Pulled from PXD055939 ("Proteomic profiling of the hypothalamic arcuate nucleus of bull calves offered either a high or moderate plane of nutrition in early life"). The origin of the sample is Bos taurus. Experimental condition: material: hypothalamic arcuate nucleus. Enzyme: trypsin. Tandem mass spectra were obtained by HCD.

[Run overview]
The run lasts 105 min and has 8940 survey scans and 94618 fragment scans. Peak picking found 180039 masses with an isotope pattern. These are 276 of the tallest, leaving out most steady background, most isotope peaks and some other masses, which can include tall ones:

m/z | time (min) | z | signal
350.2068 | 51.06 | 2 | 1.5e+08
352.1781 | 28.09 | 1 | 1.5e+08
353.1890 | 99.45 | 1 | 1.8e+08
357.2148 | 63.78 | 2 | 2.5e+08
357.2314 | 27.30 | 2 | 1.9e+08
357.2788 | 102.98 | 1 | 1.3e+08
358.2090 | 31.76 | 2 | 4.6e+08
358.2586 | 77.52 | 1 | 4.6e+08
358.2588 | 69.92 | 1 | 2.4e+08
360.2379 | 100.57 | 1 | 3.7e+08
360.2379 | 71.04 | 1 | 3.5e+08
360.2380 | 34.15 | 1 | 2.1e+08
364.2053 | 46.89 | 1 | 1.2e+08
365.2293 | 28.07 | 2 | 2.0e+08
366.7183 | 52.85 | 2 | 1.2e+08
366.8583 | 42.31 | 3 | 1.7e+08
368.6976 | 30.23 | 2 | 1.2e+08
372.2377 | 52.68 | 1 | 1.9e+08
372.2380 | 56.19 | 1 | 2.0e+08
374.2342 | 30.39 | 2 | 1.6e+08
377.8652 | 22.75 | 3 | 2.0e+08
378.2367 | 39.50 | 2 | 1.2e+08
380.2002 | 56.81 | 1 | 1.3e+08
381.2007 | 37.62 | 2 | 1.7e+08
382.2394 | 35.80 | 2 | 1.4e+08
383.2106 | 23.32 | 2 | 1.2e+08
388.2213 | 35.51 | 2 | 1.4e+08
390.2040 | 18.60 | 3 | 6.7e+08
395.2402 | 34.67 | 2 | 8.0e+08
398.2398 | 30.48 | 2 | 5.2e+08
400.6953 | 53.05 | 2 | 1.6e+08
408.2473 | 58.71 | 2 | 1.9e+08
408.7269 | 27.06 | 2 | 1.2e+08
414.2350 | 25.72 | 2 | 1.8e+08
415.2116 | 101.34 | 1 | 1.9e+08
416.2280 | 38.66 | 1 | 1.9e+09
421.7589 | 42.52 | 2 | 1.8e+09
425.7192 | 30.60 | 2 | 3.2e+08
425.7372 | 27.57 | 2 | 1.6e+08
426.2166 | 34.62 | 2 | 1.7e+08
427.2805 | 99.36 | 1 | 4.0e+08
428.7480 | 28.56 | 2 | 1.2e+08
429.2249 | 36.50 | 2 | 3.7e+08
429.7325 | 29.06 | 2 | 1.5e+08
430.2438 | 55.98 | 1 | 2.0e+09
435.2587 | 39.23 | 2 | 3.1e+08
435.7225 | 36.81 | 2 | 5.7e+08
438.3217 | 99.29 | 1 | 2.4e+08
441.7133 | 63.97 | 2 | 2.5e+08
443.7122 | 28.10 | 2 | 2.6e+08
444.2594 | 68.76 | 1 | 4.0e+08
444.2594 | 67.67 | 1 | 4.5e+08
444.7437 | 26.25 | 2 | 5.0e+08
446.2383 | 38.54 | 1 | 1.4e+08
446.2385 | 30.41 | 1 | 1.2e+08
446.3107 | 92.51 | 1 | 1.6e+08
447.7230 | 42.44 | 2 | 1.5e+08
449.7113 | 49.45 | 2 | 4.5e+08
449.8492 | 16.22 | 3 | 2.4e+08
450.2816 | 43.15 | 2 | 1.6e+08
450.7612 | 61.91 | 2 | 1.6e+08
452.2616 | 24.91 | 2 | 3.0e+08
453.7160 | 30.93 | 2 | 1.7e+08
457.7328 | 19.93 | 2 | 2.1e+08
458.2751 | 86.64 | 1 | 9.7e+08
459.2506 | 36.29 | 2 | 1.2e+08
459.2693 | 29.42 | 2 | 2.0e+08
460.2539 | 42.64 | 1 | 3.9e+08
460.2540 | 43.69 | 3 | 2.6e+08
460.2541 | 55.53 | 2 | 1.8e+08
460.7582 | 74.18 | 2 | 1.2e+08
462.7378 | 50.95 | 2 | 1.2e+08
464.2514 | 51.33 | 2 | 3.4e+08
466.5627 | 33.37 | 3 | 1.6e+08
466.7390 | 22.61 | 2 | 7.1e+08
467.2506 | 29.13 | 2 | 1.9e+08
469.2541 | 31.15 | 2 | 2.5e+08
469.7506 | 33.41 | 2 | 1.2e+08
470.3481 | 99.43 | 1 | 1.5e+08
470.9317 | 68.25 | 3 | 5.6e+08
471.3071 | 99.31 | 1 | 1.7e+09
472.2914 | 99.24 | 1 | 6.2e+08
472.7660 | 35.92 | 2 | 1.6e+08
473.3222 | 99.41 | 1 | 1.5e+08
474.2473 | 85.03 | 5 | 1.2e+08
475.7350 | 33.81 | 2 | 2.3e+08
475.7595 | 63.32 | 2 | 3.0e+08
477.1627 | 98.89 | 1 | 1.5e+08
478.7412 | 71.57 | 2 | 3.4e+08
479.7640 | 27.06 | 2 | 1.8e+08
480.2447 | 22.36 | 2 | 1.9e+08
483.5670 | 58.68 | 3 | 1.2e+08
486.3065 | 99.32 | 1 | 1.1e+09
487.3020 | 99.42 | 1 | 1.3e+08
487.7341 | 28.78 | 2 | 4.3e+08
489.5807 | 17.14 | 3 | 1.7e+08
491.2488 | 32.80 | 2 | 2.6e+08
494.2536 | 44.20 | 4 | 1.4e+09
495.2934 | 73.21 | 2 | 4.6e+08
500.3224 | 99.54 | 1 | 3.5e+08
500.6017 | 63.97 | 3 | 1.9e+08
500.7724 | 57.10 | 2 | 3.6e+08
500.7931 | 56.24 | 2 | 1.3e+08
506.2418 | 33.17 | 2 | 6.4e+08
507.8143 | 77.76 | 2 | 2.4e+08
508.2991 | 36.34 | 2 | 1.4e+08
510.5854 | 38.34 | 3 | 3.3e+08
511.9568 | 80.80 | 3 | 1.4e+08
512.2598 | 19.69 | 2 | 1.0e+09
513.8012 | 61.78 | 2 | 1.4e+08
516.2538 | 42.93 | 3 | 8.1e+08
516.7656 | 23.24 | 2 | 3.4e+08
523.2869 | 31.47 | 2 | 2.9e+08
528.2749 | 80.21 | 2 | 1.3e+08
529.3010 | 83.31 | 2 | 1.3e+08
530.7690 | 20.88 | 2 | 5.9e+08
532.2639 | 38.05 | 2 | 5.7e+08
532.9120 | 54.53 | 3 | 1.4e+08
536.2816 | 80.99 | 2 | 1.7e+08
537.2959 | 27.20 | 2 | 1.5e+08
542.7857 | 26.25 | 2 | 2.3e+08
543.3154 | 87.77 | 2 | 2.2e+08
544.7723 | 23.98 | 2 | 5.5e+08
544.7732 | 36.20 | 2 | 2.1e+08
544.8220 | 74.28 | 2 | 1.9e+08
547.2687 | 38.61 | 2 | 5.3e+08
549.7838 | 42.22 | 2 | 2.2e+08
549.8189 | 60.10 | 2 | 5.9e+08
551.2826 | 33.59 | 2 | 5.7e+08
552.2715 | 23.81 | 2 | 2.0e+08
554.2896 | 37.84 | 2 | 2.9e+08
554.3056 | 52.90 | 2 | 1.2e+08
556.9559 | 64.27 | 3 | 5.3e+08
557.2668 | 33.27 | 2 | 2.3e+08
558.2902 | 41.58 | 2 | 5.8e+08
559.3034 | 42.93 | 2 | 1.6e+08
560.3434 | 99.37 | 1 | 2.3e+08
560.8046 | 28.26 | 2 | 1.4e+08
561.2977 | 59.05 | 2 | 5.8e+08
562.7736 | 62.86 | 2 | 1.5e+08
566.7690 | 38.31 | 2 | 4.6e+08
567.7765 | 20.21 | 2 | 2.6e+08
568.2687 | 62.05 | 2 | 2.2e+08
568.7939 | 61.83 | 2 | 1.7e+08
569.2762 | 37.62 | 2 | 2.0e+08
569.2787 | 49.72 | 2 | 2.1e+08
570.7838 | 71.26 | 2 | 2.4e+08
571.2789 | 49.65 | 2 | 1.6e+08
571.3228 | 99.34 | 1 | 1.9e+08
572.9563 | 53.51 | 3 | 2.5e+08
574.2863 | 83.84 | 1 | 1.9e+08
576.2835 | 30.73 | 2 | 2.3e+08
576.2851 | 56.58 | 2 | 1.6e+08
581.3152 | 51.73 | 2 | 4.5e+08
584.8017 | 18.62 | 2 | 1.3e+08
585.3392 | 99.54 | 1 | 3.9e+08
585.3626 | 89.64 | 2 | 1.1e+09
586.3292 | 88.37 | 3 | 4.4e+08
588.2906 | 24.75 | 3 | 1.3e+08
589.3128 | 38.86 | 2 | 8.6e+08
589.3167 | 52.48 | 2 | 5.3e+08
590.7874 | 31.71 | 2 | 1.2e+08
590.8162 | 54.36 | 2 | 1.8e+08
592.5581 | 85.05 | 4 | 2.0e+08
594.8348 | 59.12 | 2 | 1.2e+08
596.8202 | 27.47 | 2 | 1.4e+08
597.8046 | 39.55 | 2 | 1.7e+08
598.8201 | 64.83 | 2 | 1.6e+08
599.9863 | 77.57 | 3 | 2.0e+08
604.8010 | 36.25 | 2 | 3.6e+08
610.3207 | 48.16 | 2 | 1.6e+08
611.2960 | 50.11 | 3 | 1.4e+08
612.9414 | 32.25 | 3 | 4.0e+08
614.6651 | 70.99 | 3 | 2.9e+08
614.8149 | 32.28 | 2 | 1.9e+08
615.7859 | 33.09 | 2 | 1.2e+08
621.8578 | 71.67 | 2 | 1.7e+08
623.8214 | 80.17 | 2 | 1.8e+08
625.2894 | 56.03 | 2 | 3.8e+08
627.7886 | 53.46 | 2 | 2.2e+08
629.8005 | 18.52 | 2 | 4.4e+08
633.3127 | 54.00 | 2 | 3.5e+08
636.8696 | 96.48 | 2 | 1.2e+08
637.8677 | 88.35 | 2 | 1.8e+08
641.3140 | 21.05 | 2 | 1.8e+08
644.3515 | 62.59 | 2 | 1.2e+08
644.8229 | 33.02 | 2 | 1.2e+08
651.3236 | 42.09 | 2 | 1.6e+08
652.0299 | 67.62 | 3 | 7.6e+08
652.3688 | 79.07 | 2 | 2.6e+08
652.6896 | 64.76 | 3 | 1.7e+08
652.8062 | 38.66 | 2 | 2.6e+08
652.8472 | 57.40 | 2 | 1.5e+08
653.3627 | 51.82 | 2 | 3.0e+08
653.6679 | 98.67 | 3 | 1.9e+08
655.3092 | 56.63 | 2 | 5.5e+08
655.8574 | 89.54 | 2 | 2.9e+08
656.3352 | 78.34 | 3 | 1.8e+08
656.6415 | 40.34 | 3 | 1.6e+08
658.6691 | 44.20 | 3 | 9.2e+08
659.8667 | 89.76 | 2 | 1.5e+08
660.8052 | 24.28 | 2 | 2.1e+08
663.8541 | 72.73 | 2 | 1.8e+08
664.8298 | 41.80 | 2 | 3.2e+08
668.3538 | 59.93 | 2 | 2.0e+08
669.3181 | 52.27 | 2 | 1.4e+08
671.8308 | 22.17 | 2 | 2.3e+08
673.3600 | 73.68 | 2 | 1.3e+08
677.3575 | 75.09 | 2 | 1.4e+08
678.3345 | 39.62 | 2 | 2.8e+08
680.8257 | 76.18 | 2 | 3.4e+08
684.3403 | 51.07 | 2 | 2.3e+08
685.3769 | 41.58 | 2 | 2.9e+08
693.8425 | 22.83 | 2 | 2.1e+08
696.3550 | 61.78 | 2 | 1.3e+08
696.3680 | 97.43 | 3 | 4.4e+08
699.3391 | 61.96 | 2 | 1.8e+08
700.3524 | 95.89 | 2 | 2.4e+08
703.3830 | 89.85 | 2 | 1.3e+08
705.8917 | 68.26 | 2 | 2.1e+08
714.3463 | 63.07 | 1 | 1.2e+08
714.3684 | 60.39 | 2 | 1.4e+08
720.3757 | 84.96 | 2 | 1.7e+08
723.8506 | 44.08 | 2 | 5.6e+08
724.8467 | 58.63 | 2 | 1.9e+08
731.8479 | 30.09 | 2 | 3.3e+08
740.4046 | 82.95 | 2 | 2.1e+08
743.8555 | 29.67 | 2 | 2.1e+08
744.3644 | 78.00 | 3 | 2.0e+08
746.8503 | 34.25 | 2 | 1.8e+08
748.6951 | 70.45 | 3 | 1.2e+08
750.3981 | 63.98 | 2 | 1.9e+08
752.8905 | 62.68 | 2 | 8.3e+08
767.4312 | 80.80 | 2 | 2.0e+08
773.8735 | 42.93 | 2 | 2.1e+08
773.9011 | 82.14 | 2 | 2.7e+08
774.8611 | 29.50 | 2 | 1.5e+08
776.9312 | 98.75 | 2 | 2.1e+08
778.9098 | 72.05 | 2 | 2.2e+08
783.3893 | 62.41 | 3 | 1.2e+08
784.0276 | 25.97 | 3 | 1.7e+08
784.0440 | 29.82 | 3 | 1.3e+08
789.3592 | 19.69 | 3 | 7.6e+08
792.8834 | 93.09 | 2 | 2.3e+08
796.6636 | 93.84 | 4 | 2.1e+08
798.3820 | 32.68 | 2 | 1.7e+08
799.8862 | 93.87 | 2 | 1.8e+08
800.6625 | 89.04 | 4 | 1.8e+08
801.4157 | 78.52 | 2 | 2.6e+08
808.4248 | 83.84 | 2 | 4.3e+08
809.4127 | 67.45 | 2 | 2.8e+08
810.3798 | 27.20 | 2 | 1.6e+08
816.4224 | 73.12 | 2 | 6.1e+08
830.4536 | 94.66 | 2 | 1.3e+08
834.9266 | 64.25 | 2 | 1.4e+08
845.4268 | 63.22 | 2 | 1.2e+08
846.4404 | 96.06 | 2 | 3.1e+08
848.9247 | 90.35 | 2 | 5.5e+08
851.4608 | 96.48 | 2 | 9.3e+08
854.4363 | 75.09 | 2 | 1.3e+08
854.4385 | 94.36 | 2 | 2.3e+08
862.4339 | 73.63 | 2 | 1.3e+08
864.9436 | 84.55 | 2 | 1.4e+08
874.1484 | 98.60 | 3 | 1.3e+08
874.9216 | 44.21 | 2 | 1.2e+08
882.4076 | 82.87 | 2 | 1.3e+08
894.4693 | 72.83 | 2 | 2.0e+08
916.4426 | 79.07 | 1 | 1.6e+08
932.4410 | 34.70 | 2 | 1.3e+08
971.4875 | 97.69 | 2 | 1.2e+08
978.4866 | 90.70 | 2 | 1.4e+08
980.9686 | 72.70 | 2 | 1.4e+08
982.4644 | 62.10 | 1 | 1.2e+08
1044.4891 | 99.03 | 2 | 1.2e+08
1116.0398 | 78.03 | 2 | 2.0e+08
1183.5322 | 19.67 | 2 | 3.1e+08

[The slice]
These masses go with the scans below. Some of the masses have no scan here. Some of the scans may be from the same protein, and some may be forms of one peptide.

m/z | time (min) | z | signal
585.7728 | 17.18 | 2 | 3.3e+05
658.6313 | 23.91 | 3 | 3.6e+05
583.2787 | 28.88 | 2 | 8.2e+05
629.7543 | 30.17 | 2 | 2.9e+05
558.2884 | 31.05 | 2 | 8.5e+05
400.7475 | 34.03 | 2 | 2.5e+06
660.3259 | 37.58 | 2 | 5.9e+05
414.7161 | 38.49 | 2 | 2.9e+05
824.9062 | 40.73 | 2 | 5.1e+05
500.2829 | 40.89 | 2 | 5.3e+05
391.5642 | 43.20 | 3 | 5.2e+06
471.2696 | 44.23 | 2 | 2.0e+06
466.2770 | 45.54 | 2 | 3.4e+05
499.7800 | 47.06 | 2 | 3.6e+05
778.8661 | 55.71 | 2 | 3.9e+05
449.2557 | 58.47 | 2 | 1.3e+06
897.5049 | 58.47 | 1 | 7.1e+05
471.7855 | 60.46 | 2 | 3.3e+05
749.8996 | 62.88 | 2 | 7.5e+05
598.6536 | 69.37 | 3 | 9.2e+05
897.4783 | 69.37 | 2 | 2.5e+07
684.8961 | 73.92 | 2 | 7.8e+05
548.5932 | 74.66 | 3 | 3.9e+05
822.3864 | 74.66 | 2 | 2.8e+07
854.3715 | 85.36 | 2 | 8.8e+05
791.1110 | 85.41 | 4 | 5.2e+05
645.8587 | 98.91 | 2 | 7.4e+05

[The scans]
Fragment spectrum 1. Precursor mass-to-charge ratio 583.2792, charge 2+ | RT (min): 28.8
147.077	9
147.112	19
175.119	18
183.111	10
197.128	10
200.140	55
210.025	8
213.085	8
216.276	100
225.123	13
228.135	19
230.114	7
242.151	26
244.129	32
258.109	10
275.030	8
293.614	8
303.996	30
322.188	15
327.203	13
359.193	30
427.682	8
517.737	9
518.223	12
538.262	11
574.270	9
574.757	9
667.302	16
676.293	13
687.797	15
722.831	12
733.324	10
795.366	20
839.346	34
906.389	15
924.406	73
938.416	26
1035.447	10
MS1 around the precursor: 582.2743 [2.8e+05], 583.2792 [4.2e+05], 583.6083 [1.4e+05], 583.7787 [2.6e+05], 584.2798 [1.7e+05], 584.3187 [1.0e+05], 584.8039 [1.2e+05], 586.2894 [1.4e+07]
Call: LQEQESEFR 99%
From: Ciliary rootlet coiled-coil, rootletin (CROCC, E1BBS9)
Peak assignments: 175.12 (y1), 225.12 (b2-NH3), 242.15 (b2), 322.19 (y2), 518.22 (y8-NH3^2+), 538.26 (y4), 574.27 (parent-H2O^2+), 667.30 (y5), 795.37 (y6), 906.39 (y7-H2O), 924.41 (y7), 1035.45 (y8-NH3)

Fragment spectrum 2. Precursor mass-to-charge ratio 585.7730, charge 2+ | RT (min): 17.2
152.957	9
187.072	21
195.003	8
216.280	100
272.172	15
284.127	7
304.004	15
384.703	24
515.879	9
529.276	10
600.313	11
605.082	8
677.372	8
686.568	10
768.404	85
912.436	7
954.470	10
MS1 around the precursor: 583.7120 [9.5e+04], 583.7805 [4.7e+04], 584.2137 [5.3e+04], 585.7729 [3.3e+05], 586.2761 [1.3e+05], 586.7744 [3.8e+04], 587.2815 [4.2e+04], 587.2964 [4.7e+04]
Call: ESGEPAAQEPR 99%
From: Ciliary rootlet coiled-coil, rootletin (CROCC, E1BBS9)
Peak assignments: 187.07 (internal-GE), 272.17 (y2), 284.13 (internal-GEP), 384.70 (y7^2+), 529.28 (y4), 600.31 (y5), 768.40 (y7), 954.47 (y9)

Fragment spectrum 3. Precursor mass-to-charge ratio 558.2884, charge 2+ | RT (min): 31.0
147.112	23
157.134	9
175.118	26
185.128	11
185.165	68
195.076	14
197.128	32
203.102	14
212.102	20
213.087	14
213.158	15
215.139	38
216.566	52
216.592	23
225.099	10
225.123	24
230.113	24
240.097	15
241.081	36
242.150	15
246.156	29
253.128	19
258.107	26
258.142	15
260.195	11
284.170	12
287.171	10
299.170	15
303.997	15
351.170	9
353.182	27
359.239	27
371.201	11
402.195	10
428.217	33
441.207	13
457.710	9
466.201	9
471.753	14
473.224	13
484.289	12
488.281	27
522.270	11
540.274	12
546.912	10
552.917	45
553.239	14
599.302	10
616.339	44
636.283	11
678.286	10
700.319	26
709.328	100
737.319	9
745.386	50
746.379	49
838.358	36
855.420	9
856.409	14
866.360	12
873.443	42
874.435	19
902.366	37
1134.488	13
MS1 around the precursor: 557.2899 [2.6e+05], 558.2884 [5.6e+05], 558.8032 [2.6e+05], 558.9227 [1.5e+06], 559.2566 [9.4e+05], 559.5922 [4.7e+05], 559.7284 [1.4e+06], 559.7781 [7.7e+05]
Call: ELQEQELAR 99%
From: Ciliary rootlet coiled-coil, rootletin (CROCC, E1BBS9)
Peak assignments: 175.12 (y1), 215.14 (a2), 225.12 (b2-H2O), 246.16 (y2), 353.18 (b3-H2O), 359.24 (y3), 428.22 (y7-H2O^2+), 488.28 (y4), 616.34 (y5), 745.39 (y6), 856.41 (y7-NH3), 873.44 (y7)

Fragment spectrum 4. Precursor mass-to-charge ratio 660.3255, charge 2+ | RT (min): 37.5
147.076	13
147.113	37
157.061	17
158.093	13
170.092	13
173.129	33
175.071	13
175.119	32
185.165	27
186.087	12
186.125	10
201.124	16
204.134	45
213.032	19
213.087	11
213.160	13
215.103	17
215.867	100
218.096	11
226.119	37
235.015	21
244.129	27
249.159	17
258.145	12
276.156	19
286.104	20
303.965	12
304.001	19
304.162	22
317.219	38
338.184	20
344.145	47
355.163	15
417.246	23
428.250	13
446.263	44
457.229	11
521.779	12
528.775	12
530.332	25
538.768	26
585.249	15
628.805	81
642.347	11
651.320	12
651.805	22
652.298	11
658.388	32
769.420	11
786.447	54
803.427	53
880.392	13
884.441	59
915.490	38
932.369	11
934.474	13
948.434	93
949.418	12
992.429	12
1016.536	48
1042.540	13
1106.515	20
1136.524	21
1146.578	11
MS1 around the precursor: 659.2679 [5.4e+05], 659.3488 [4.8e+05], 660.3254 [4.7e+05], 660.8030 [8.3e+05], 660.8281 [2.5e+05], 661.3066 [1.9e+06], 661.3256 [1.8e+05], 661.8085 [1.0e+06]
Call: SSETEQQLLER 99%
From: Ciliary rootlet coiled-coil, rootletin (CROCC, E1BBS9)
Peak assignments: 147.08 (a2), 157.06 (b2-H2O), 158.09 (y1-NH3), 175.07 (b2), 175.12 (y1), 286.10 (b3-H2O), 304.16 (y2), 417.25 (y3), 530.33 (y4), 651.32 (parent-H2O^2+), 658.39 (y5), 769.42 (y6-NH3), 786.45 (y6), 915.49 (y7), 1016.54 (y8)

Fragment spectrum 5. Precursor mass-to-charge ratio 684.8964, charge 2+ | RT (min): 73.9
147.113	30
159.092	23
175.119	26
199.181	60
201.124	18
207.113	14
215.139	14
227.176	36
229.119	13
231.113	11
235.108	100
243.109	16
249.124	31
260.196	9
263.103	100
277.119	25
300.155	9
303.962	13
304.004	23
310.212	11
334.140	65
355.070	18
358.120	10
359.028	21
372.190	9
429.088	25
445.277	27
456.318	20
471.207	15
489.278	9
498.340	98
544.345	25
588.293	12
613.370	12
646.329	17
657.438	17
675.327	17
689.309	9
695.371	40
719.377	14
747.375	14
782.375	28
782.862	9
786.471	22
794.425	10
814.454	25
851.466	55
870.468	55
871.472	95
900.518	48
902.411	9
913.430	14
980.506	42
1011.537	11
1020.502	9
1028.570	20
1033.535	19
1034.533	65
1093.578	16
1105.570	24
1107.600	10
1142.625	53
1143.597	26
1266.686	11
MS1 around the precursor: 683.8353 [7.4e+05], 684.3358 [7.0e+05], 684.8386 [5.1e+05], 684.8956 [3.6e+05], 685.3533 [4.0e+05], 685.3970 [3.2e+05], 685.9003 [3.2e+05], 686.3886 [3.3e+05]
Call: ILNQNELVNALK 99%
From: EGF domain-specific O-linked N-acetylglucosamine transferase (EOGT, A0JND3)
Peak assignments: 147.11 (y1), 199.18 (a2), 227.18 (b2), 260.20 (y2), 445.28 (y4), 544.35 (y5), 657.44 (y6), 786.47 (y7), 900.52 (y8), 1011.54 (y9-NH3), 1028.57 (y9), 1142.63 (y10)

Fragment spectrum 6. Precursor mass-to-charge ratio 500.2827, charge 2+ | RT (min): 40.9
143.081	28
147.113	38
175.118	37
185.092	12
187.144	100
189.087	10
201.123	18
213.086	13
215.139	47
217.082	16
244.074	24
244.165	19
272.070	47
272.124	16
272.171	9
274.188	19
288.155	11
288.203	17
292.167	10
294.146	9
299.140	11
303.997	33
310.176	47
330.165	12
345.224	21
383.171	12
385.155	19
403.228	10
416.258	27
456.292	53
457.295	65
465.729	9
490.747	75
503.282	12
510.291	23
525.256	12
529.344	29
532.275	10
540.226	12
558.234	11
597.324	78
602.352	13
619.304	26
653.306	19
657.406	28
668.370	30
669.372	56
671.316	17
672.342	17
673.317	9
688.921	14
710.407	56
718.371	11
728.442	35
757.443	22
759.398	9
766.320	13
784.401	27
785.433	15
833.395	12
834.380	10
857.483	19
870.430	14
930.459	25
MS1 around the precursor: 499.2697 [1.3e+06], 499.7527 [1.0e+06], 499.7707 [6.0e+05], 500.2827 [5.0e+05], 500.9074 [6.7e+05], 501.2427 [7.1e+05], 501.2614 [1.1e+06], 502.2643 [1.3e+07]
Call: AAEAQLAGLR 99%
From: Ciliary rootlet coiled-coil, rootletin (CROCC, E1BBS9)
Peak assignments: 143.08 (b2), 175.12 (y1), 272.12 (b3), 288.20 (y2), 345.22 (y3), 416.26 (y4), 529.34 (y5), 657.41 (y6), 728.44 (y7), 857.48 (y8)
Probable co-eluting peptide: QASFHPDVSEEVR [z=3] - 274.19 (y2), 403.23 (y3), 532.28 (y4), 619.30 (y5), 718.37 (y6), 833.40 (y7)

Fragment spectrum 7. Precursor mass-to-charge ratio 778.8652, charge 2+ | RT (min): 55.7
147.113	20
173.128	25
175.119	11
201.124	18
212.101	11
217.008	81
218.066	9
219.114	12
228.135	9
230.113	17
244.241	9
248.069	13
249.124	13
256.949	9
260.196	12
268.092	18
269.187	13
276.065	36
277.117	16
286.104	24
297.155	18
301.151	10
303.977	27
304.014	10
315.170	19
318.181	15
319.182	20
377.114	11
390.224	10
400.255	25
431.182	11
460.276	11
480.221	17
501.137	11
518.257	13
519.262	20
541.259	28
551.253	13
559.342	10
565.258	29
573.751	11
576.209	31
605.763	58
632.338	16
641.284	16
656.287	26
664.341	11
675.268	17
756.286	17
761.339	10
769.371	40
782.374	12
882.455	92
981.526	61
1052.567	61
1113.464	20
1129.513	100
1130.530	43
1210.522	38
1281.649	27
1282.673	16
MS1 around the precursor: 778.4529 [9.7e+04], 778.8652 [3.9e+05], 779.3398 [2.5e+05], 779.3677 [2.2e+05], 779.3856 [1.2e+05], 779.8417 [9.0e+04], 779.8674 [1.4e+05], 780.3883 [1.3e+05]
Call: DC(cam)TQAVLLDGSYSK 99%
From: RNA polymerase II-associated protein 3 (RPAP3, A0AAA9SL80)
Peak assignments: 147.11 (y1), 248.07 (a2), 276.07 (b2), 301.15 (internal-TQA), 377.11 (b3), 541.26 (y5), 576.21 (b5), 632.34 (y12-H2O^2+), 656.29 (y6), 675.27 (b6), 769.37 (y7), 882.46 (y8), 981.53 (y9), 1052.57 (y10)

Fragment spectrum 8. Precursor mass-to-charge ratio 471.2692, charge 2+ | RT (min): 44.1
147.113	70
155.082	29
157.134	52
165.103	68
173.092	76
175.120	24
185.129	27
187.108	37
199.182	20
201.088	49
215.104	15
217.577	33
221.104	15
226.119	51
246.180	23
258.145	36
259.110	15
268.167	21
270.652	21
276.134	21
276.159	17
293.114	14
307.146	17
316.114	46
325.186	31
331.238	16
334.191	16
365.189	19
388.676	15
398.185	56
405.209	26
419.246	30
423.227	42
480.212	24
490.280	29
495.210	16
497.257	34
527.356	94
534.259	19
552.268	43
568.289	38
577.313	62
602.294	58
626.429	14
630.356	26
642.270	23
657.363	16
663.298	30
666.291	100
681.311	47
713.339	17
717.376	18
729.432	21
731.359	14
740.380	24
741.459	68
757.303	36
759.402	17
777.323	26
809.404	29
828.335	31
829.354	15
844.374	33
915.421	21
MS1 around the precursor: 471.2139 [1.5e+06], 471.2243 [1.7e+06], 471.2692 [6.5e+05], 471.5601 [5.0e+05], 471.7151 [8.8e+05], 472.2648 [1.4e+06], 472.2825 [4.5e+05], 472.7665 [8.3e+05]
Call: AEDVPVALK 99%
From: Protein GOLM2 (GOLM2, A2VE10)
Peak assignments: 147.11 (y1), 173.09 (a2), 201.09 (b2), 268.17 (internal-PVA), 316.11 (b3), 331.24 (y3), 527.36 (y5), 626.43 (y6), 741.46 (y7)
Probable co-eluting peptide: LM(ox)HVAYEEFEK [z=3] - 276.16 (y2), 398.19 (b3), 423.23 (y3), 497.26 (b4), 552.27 (y4), 568.29 (b5), 681.31 (y5), 731.36 (b6), 844.37 (y6)

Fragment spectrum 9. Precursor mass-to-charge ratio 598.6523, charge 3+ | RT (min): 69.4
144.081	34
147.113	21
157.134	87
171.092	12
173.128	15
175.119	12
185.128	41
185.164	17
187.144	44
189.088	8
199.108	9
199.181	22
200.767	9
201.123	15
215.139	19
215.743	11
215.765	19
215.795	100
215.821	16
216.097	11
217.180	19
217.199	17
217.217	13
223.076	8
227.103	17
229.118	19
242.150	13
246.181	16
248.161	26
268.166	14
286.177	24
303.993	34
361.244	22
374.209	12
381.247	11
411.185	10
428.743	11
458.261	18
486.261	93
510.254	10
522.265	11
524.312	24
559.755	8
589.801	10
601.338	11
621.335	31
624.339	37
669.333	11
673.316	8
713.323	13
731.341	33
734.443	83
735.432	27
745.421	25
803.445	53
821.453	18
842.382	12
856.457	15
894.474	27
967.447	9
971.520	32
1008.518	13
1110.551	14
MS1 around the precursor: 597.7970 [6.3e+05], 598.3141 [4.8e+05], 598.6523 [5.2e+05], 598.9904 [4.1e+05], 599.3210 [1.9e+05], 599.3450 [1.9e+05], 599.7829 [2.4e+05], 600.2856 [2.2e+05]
Call: AITIASQTNC(cam)PLYITK 99%
From: DPYSL3 protein (DPYSL3, A7MBI5)
Peak assignments: 147.11 (y1), 157.13 (a2), 185.13 (b2), 248.16 (y2), 268.17 (b3-H2O), 286.18 (b3), 361.24 (y3), 374.21 (internal-PLY), 381.25 (b4-H2O), 524.31 (y4), 734.44 (y6), 894.47 (y7), 1008.52 (y8)

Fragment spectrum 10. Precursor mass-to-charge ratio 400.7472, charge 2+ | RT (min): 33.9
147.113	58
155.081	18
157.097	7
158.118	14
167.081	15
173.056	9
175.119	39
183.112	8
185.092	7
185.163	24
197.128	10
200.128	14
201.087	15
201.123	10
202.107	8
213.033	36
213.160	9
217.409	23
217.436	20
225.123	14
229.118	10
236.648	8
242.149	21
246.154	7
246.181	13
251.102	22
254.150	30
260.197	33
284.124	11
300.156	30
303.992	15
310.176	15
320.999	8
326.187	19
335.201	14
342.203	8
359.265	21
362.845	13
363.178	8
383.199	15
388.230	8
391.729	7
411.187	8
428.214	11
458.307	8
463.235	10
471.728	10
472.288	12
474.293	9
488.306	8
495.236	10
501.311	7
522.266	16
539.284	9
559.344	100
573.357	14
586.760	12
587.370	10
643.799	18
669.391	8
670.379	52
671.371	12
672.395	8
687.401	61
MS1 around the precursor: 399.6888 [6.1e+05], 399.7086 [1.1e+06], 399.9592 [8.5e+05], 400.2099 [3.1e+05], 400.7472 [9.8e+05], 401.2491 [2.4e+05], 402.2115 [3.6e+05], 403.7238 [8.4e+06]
Call: IQAEVLK 99%
From: Protein GOLM2 (GOLM2, A2VE10)
Peak assignments: 147.11 (y1), 225.12 (b2-NH3), 242.15 (b2), 260.20 (y2), 300.16 (internal-AEV), 335.20 (y6-H2O^2+), 342.20 (internal-EVL), 359.27 (y3), 428.21 (internal-QAEV), 488.31 (y4), 559.34 (y5), 669.39 (y6-H2O), 670.38 (y6-NH3), 687.40 (y6)

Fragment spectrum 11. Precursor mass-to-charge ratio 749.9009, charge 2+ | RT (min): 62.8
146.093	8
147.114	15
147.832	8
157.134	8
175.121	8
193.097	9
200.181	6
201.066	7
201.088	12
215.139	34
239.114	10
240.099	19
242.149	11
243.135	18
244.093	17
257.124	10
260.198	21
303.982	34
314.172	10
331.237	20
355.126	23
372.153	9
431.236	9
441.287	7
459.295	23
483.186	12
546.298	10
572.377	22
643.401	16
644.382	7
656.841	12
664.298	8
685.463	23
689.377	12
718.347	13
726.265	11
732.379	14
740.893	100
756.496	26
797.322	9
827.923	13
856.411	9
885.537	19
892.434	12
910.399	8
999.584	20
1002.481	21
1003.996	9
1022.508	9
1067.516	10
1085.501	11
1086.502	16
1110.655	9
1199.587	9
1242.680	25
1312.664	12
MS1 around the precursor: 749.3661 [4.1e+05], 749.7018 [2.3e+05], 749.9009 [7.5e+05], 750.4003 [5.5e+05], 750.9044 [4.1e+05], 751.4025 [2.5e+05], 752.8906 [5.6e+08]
Call: QQDQNEALLQAIK 90%
From: Tetratricopeptide repeat protein 4 (TTC4, Q5EA11)
Peak assignments: 147.11 (y1), 201.09 (internal-EA), 239.11 (b2-H2O), 240.10 (b2-NH3), 242.15 (internal-LQ), 244.09 (internal-QD), 257.12 (b2), 260.20 (y2), 314.17 (internal-EAL), 331.24 (y3), 355.13 (b3-NH3), 372.15 (b3), 441.29 (y4-H2O), 459.30 (y4), 483.19 (b4-NH3), 572.38 (y5), 685.46 (y6), 726.27 (b6-NH3), 740.89 (parent-H2O^2+), 756.50 (y7), 885.54 (y8), 910.40 (b8-NH3), 999.58 (y9), 1022.51 (b9-H2O), 1242.68 (y11)

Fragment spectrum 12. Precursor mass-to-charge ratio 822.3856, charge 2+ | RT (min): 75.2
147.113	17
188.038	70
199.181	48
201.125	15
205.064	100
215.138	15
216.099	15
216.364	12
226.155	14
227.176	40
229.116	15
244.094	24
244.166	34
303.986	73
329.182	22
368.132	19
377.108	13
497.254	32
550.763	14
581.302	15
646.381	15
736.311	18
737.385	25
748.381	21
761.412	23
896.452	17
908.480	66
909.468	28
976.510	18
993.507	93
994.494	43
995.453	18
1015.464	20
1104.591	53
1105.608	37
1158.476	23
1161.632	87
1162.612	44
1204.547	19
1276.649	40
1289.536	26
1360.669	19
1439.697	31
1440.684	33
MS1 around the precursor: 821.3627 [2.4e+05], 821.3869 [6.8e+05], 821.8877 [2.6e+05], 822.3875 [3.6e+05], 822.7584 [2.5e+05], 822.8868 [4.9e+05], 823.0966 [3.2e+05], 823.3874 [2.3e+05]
Call: GM(ox)YDGPVFDLTSTPK 99%
From: DPYSL3 protein (DPYSL3, A7MBI5)
Peak assignments: 147.11 (y1), 205.06 (b2), 226.16 (y2-H2O), 244.17 (y2), 368.13 (b3), 581.30 (y11^2+), 646.38 (y6), 736.31 (b7), 761.41 (y7), 908.48 (y8), 1104.59 (y10), 1161.63 (y11), 1276.65 (y12), 1439.70 (y13)

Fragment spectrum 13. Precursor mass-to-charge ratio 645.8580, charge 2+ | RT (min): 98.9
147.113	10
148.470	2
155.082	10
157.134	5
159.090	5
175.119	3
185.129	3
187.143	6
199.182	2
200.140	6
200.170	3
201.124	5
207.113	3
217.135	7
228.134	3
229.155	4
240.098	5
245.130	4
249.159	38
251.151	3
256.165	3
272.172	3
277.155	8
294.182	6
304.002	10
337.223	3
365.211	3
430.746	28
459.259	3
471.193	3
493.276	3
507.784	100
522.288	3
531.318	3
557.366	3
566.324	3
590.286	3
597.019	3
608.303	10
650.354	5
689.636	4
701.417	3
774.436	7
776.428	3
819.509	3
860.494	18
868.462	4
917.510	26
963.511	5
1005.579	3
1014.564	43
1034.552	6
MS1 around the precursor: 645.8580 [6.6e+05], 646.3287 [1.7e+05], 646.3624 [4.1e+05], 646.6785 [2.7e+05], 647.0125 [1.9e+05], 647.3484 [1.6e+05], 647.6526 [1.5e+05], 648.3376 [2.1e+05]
Call: YLPGPLQDIFK 99%
From: Complexin-1 (CPLX1, Q0IIL7)
Peak assignments: 147.11 (y1), 155.08 (internal-PG), 249.16 (a2), 277.16 (b2), 294.18 (y2), 430.75 (y7^2+), 459.26 (y8^2+), 493.28 (internal-PGPLQ), 507.78 (y9^2+), 522.29 (y4), 608.30 (internal-PGPLQD), 650.35 (y5), 860.49 (y7), 917.51 (y8), 1014.56 (y9)

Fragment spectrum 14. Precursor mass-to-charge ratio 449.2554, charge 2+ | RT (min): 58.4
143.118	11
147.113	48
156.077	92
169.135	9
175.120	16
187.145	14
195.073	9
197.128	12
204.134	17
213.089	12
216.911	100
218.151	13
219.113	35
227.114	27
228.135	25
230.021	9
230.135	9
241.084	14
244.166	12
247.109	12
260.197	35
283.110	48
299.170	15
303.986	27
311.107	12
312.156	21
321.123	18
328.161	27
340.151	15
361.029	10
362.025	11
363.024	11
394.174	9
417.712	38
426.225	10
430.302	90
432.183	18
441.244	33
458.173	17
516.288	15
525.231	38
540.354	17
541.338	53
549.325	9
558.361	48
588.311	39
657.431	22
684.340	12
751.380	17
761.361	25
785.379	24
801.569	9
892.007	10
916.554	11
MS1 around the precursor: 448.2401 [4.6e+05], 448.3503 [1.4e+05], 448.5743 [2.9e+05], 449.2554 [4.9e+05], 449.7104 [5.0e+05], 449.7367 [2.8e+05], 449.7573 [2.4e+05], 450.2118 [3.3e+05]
Call: (pyro)-QEVQGLIK 99%
From: DPYSL3 protein (DPYSL3, A7MBI5)
Peak assignments: 147.11 (y1), 213.09 (a2), 241.08 (b2), 260.20 (y2), 299.17 (internal-QGL), 312.16 (a3), 340.15 (b3), 430.30 (y4), 525.23 (b5), 541.34 (y5-NH3), 558.36 (y5), 657.43 (y6)

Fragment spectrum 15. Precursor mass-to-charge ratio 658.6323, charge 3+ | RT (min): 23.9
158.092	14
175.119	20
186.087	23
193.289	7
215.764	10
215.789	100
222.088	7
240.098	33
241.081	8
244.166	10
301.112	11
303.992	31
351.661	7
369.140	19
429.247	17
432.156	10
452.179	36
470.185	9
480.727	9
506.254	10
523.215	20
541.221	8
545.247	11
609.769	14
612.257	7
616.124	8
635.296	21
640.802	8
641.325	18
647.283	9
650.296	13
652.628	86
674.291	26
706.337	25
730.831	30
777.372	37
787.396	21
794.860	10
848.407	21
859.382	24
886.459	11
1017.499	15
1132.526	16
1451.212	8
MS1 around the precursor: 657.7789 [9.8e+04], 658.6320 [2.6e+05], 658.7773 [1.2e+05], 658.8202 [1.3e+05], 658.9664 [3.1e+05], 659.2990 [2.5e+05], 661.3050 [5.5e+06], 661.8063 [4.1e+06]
Call: QQEQLEEEREDAAQDR 99%
From: Ciliary rootlet coiled-coil, rootletin (CROCC, E1BBS9)
Peak assignments: 158.09 (y1-NH3), 175.12 (y1), 240.10 (b2-NH3), 369.14 (b3-NH3), 480.73 (y8^2+), 545.25 (y9^2+), 609.77 (y10^2+), 650.30 (b10^2+), 652.63 (parent-H2O^3+), 674.29 (y11^2+), 730.83 (y12^2+), 794.86 (y13^2+), 859.38 (y14^2+)

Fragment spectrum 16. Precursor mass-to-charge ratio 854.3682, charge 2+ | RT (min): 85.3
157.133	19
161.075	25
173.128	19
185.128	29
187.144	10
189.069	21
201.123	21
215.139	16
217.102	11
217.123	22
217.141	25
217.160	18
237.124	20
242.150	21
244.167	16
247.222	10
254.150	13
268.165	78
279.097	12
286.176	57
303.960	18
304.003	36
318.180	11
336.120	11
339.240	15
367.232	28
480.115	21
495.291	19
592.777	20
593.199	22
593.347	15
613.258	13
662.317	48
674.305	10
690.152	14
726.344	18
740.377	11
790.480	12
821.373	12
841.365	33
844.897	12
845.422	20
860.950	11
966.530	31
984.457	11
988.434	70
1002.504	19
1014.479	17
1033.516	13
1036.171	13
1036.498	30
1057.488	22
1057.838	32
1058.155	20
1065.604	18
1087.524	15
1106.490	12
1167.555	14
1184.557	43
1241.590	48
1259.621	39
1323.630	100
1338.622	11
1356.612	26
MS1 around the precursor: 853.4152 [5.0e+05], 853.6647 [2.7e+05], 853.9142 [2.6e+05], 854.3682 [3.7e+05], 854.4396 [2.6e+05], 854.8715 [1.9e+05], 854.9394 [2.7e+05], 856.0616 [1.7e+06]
Call: GMYDGPVFDLTST(ph)PK 70% / GMYDGPVFDLTS(ph)TPK 20% / GMYDGPVFDLT(ph)STPK 5%
Too few site-determining ions to place the modification firmly.
From: DPYSL3 protein (DPYSL3, A7MBI5)
Peak assignments for the first candidate: 161.08 (a2), 189.07 (b2), 244.17 (y2), 254.15 (internal-GPV), 336.12 (internal-YDG), 592.78 (y10^2+), 613.26 (y5), 726.34 (y6), 841.37 (y7), 988.43 (y8), 1087.52 (y9), 1167.56 (y10-NH3), 1184.56 (y10), 1241.59 (y11), 1338.62 (y12-H2O), 1356.61 (y12)

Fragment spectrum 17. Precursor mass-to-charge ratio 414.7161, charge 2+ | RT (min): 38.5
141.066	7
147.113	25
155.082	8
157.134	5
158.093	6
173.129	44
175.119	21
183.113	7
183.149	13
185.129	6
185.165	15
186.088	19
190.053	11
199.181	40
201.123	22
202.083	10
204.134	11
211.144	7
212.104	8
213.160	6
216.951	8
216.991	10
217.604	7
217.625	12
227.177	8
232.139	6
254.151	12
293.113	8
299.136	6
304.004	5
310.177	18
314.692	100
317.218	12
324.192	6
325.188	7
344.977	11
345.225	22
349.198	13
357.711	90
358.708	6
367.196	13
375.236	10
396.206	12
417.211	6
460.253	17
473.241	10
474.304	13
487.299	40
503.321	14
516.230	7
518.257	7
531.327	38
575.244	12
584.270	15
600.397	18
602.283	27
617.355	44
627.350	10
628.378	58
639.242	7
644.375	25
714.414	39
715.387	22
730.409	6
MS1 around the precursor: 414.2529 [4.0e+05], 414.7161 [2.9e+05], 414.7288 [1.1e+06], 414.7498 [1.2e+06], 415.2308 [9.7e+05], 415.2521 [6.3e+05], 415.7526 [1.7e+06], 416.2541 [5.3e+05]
Call: SNFIGYK 90%
From: Complement C5 (C5, F1MY85)
Peak assignments: 147.11 (y1), 202.08 (b2), 310.18 (y2), 367.20 (y3), 627.35 (y5)

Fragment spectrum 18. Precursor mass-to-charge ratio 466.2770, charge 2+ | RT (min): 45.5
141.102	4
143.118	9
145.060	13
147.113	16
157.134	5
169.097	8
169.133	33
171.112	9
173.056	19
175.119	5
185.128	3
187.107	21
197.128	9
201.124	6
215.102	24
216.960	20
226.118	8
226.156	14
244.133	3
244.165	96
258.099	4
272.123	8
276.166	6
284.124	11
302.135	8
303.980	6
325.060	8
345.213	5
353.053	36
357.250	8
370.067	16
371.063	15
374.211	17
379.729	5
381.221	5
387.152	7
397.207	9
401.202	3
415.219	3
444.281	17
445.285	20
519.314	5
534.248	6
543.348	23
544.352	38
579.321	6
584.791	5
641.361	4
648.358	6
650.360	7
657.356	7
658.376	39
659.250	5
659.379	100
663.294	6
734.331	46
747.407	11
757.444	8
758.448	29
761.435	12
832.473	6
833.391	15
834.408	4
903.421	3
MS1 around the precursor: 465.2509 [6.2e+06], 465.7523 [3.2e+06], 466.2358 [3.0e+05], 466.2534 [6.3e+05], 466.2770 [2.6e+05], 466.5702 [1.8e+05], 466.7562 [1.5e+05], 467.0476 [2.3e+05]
Call: VALELSTAK 90%
From: Ciliary rootlet coiled-coil, rootletin (CROCC, E1BBS9)
Peak assignments: 143.12 (a2), 147.11 (y1), 171.11 (b2), 201.12 (y2-NH3), 381.22 (y7^2+), 519.31 (y5), 648.36 (y6), 761.44 (y7), 832.47 (y8)

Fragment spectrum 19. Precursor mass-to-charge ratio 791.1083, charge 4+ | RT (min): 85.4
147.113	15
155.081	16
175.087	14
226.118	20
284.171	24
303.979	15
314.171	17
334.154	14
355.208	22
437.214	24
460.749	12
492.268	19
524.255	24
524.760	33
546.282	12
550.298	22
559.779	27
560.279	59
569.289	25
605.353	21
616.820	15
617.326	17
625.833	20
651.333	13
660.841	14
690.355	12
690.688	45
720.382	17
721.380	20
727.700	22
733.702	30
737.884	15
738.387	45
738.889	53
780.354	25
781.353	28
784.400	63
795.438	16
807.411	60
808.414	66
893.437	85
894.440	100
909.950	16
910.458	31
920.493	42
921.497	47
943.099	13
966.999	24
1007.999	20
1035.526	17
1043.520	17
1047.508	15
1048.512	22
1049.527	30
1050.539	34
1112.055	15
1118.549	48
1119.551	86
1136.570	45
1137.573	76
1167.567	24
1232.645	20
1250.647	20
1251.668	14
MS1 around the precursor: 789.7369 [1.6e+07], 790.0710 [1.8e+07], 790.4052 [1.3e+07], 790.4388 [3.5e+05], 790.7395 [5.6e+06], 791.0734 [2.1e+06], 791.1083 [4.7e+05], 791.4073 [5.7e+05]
Call: FGYPVC(cam)TYVDM(ox)GWTDTLESAQEIFWK at M+2 50% / FGYP(ox)VC(cam)TYVDMGWTDTLESAQEIFWK at M+2 5%
Too few site-determining ions to place the modification firmly.
From: EGF domain-specific O-linked N-acetylglucosamine transferase (EOGT, A0JND3), if the peptide is right
Peak assignments for the first candidate: 147.11 (y1), 546.28 (b5-H2O), 560.28 (y9-H2O^2+), 569.29 (y9^2+), 616.82 (y10-H2O^2+), 617.33 (y10-NH3^2+), 625.83 (y10^2+), 784.40 (y13^2+), 921.50 (y7), 1119.55 (y9-H2O), 1137.57 (y9), 1232.65 (y10-H2O), 1250.65 (y10)

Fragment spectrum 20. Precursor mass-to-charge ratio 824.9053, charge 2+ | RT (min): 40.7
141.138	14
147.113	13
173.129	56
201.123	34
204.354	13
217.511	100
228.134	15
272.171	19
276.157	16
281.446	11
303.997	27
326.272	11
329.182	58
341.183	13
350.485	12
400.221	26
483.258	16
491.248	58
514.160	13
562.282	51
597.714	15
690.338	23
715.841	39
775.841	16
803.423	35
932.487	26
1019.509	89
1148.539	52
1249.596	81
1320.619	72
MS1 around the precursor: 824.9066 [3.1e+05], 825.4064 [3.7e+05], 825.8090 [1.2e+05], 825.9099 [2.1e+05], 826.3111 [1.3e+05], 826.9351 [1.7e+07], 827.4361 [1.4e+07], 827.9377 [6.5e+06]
Call: SLQATESELQASQEK 99%
From: Ciliary rootlet coiled-coil, rootletin (CROCC, E1BBS9)
Peak assignments: 147.11 (y1), 173.13 (a2), 201.12 (b2), 276.16 (y2), 329.18 (b3), 400.22 (b4), 483.26 (b5-H2O), 491.25 (y4), 562.28 (y5), 690.34 (y6), 715.84 (y13-H2O^2+), 803.42 (y7), 1019.51 (y9), 1148.54 (y10), 1249.60 (y11), 1320.62 (y12)

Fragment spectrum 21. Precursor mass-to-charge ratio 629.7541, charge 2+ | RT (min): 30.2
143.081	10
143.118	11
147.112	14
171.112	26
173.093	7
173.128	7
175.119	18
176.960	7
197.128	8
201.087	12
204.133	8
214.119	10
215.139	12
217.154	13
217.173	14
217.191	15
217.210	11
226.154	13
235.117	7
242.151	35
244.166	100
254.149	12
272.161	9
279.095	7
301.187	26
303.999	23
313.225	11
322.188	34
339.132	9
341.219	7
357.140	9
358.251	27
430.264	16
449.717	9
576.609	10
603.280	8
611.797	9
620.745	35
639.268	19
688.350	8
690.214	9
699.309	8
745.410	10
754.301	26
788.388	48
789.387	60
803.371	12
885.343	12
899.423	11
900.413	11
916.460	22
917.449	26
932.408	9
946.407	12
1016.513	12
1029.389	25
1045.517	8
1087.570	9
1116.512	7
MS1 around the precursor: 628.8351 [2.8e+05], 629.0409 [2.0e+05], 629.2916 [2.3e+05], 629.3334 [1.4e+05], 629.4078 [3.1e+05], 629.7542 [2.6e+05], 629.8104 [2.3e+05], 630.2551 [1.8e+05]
Call: QTGSMDSDDFR 99%
From: Actinin alpha 4 (ACTN4, A0AAA9RTZ4)
Peak assignments: 175.12 (y1), 322.19 (y2), 357.14 (b4-NH3), 620.75 (parent-H2O^2+), 639.27 (y5), 754.30 (y6), 885.34 (y7), 1029.39 (y9)

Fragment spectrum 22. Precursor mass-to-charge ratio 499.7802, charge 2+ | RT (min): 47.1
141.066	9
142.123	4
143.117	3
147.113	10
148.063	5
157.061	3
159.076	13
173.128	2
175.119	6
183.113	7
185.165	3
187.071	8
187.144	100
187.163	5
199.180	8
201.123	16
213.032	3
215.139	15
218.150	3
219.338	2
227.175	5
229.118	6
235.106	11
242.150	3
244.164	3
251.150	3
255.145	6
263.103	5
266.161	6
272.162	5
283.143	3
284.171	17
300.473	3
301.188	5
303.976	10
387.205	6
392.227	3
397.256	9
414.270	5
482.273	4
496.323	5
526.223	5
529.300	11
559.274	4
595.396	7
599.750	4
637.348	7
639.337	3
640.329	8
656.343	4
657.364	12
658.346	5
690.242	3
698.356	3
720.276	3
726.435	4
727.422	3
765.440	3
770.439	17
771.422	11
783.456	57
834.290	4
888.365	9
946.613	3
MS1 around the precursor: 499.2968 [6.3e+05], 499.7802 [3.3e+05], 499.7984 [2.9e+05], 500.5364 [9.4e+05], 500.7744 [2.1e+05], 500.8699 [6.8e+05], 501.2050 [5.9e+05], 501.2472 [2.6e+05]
Call: EVLQN(deam)LGPK 98%
From: DPYSL3 protein (DPYSL3, A7MBI5)
Peak assignments: 147.11 (y1), 201.12 (a2), 229.12 (b2), 244.16 (y2), 301.19 (y3), 414.27 (y4), 529.30 (y5), 640.33 (y6-NH3), 657.36 (y6), 770.44 (y7)

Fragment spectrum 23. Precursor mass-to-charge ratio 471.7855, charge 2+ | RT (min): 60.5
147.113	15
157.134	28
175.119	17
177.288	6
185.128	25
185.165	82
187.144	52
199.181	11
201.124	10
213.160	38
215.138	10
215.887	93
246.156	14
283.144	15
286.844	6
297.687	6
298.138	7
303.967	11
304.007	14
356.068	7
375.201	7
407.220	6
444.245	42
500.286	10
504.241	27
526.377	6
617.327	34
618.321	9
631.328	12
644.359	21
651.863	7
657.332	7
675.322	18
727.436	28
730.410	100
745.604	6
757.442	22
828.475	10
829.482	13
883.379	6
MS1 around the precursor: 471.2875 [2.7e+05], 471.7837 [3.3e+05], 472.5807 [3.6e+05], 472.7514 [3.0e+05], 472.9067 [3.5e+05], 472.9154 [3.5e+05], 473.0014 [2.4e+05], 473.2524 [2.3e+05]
Call: LVLLEEAR 99%
From: Ciliary rootlet coiled-coil, rootletin (CROCC, E1BBS9)
Peak assignments: 175.12 (y1), 185.17 (a2), 213.16 (b2), 246.16 (y2), 375.20 (y3), 504.24 (y4), 617.33 (y5), 730.41 (y6), 829.48 (y7)

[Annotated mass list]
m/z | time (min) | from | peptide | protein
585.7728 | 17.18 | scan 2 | ESGEPAAQEPR | CROCC
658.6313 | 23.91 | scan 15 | QQEQLEEEREDAAQDR | CROCC
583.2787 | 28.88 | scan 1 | LQEQESEFR | CROCC
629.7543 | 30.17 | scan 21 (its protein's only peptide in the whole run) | QTGSMDSDDFR | ACTN4 (rests on one peptide)
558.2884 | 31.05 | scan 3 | ELQEQELAR | CROCC
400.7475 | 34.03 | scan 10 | IQAEVLK | GOLM2
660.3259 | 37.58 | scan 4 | SSETEQQLLER | CROCC
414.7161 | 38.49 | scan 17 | SNFIGYK | Complement C5 (F1MY85)
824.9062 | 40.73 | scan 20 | SLQATESELQASQEK | CROCC
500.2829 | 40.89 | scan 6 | AAEAQLAGLR | CROCC
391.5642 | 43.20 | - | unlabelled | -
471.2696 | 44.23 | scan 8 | AEDVPVALK | GOLM2
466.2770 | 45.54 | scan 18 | VALELSTAK | CROCC
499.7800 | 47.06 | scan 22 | EVLQN(deam)LGPK | DPYSL3
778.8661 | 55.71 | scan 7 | DC(cam)TQAVLLDGSYSK | RPAP3
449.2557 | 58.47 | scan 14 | (pyro)-QEVQGLIK | DPYSL3
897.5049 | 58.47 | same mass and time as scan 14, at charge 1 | (pyro)-QEVQGLIK | DPYSL3
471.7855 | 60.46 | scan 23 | LVLLEEAR | CROCC
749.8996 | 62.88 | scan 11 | QQDQNEALLQAIK | TTC4
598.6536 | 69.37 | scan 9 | AITIASQTNC(cam)PLYITK | DPYSL3
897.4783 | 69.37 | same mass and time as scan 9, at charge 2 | AITIASQTNC(cam)PLYITK | DPYSL3
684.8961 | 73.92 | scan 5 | ILNQNELVNALK | EOGT
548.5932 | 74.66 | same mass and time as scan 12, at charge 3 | GM(ox)YDGPVFDLTSTPK | DPYSL3
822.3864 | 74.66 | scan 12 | GM(ox)YDGPVFDLTSTPK | DPYSL3
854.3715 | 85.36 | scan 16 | GMYDGPVFDLTST(ph)PK (site uncertain) | DPYSL3
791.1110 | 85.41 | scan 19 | FGYPVC(cam)TYVDM(ox)GWTDTLESAQEIFWK at M+2 (uncertain) | EOGT, if the peptide is right
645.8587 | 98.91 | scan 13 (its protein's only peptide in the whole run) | YLPGPLQDIFK | CPLX1 (rests on one peptide)

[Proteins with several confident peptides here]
- Scans 1, 2, 3, 4, 6, 15, 18, 20 and 23: 9 peptides of Ciliary rootlet coiled-coil, rootletin (CROCC, E1BBS9). These scans cover residues 106-116, 168-178, 352-360, 615-630, 694-702, 1223-1230, 1328-1336, 1404-1413 and 1577-1591 of its 1980 residues.
- Scans 8 and 10: 2 peptides of Protein GOLM2 (GOLM2, A2VE10). These scans cover residues 262-270 and 336-342 of its 380 residues.
- Scans 9, 12, 14, 16 and 22: 4 peptides of DPYSL3 protein (DPYSL3, A7MBI5). These scans cover residues 117-125, 264-271, 353-368 and 611-625 of its 684 residues.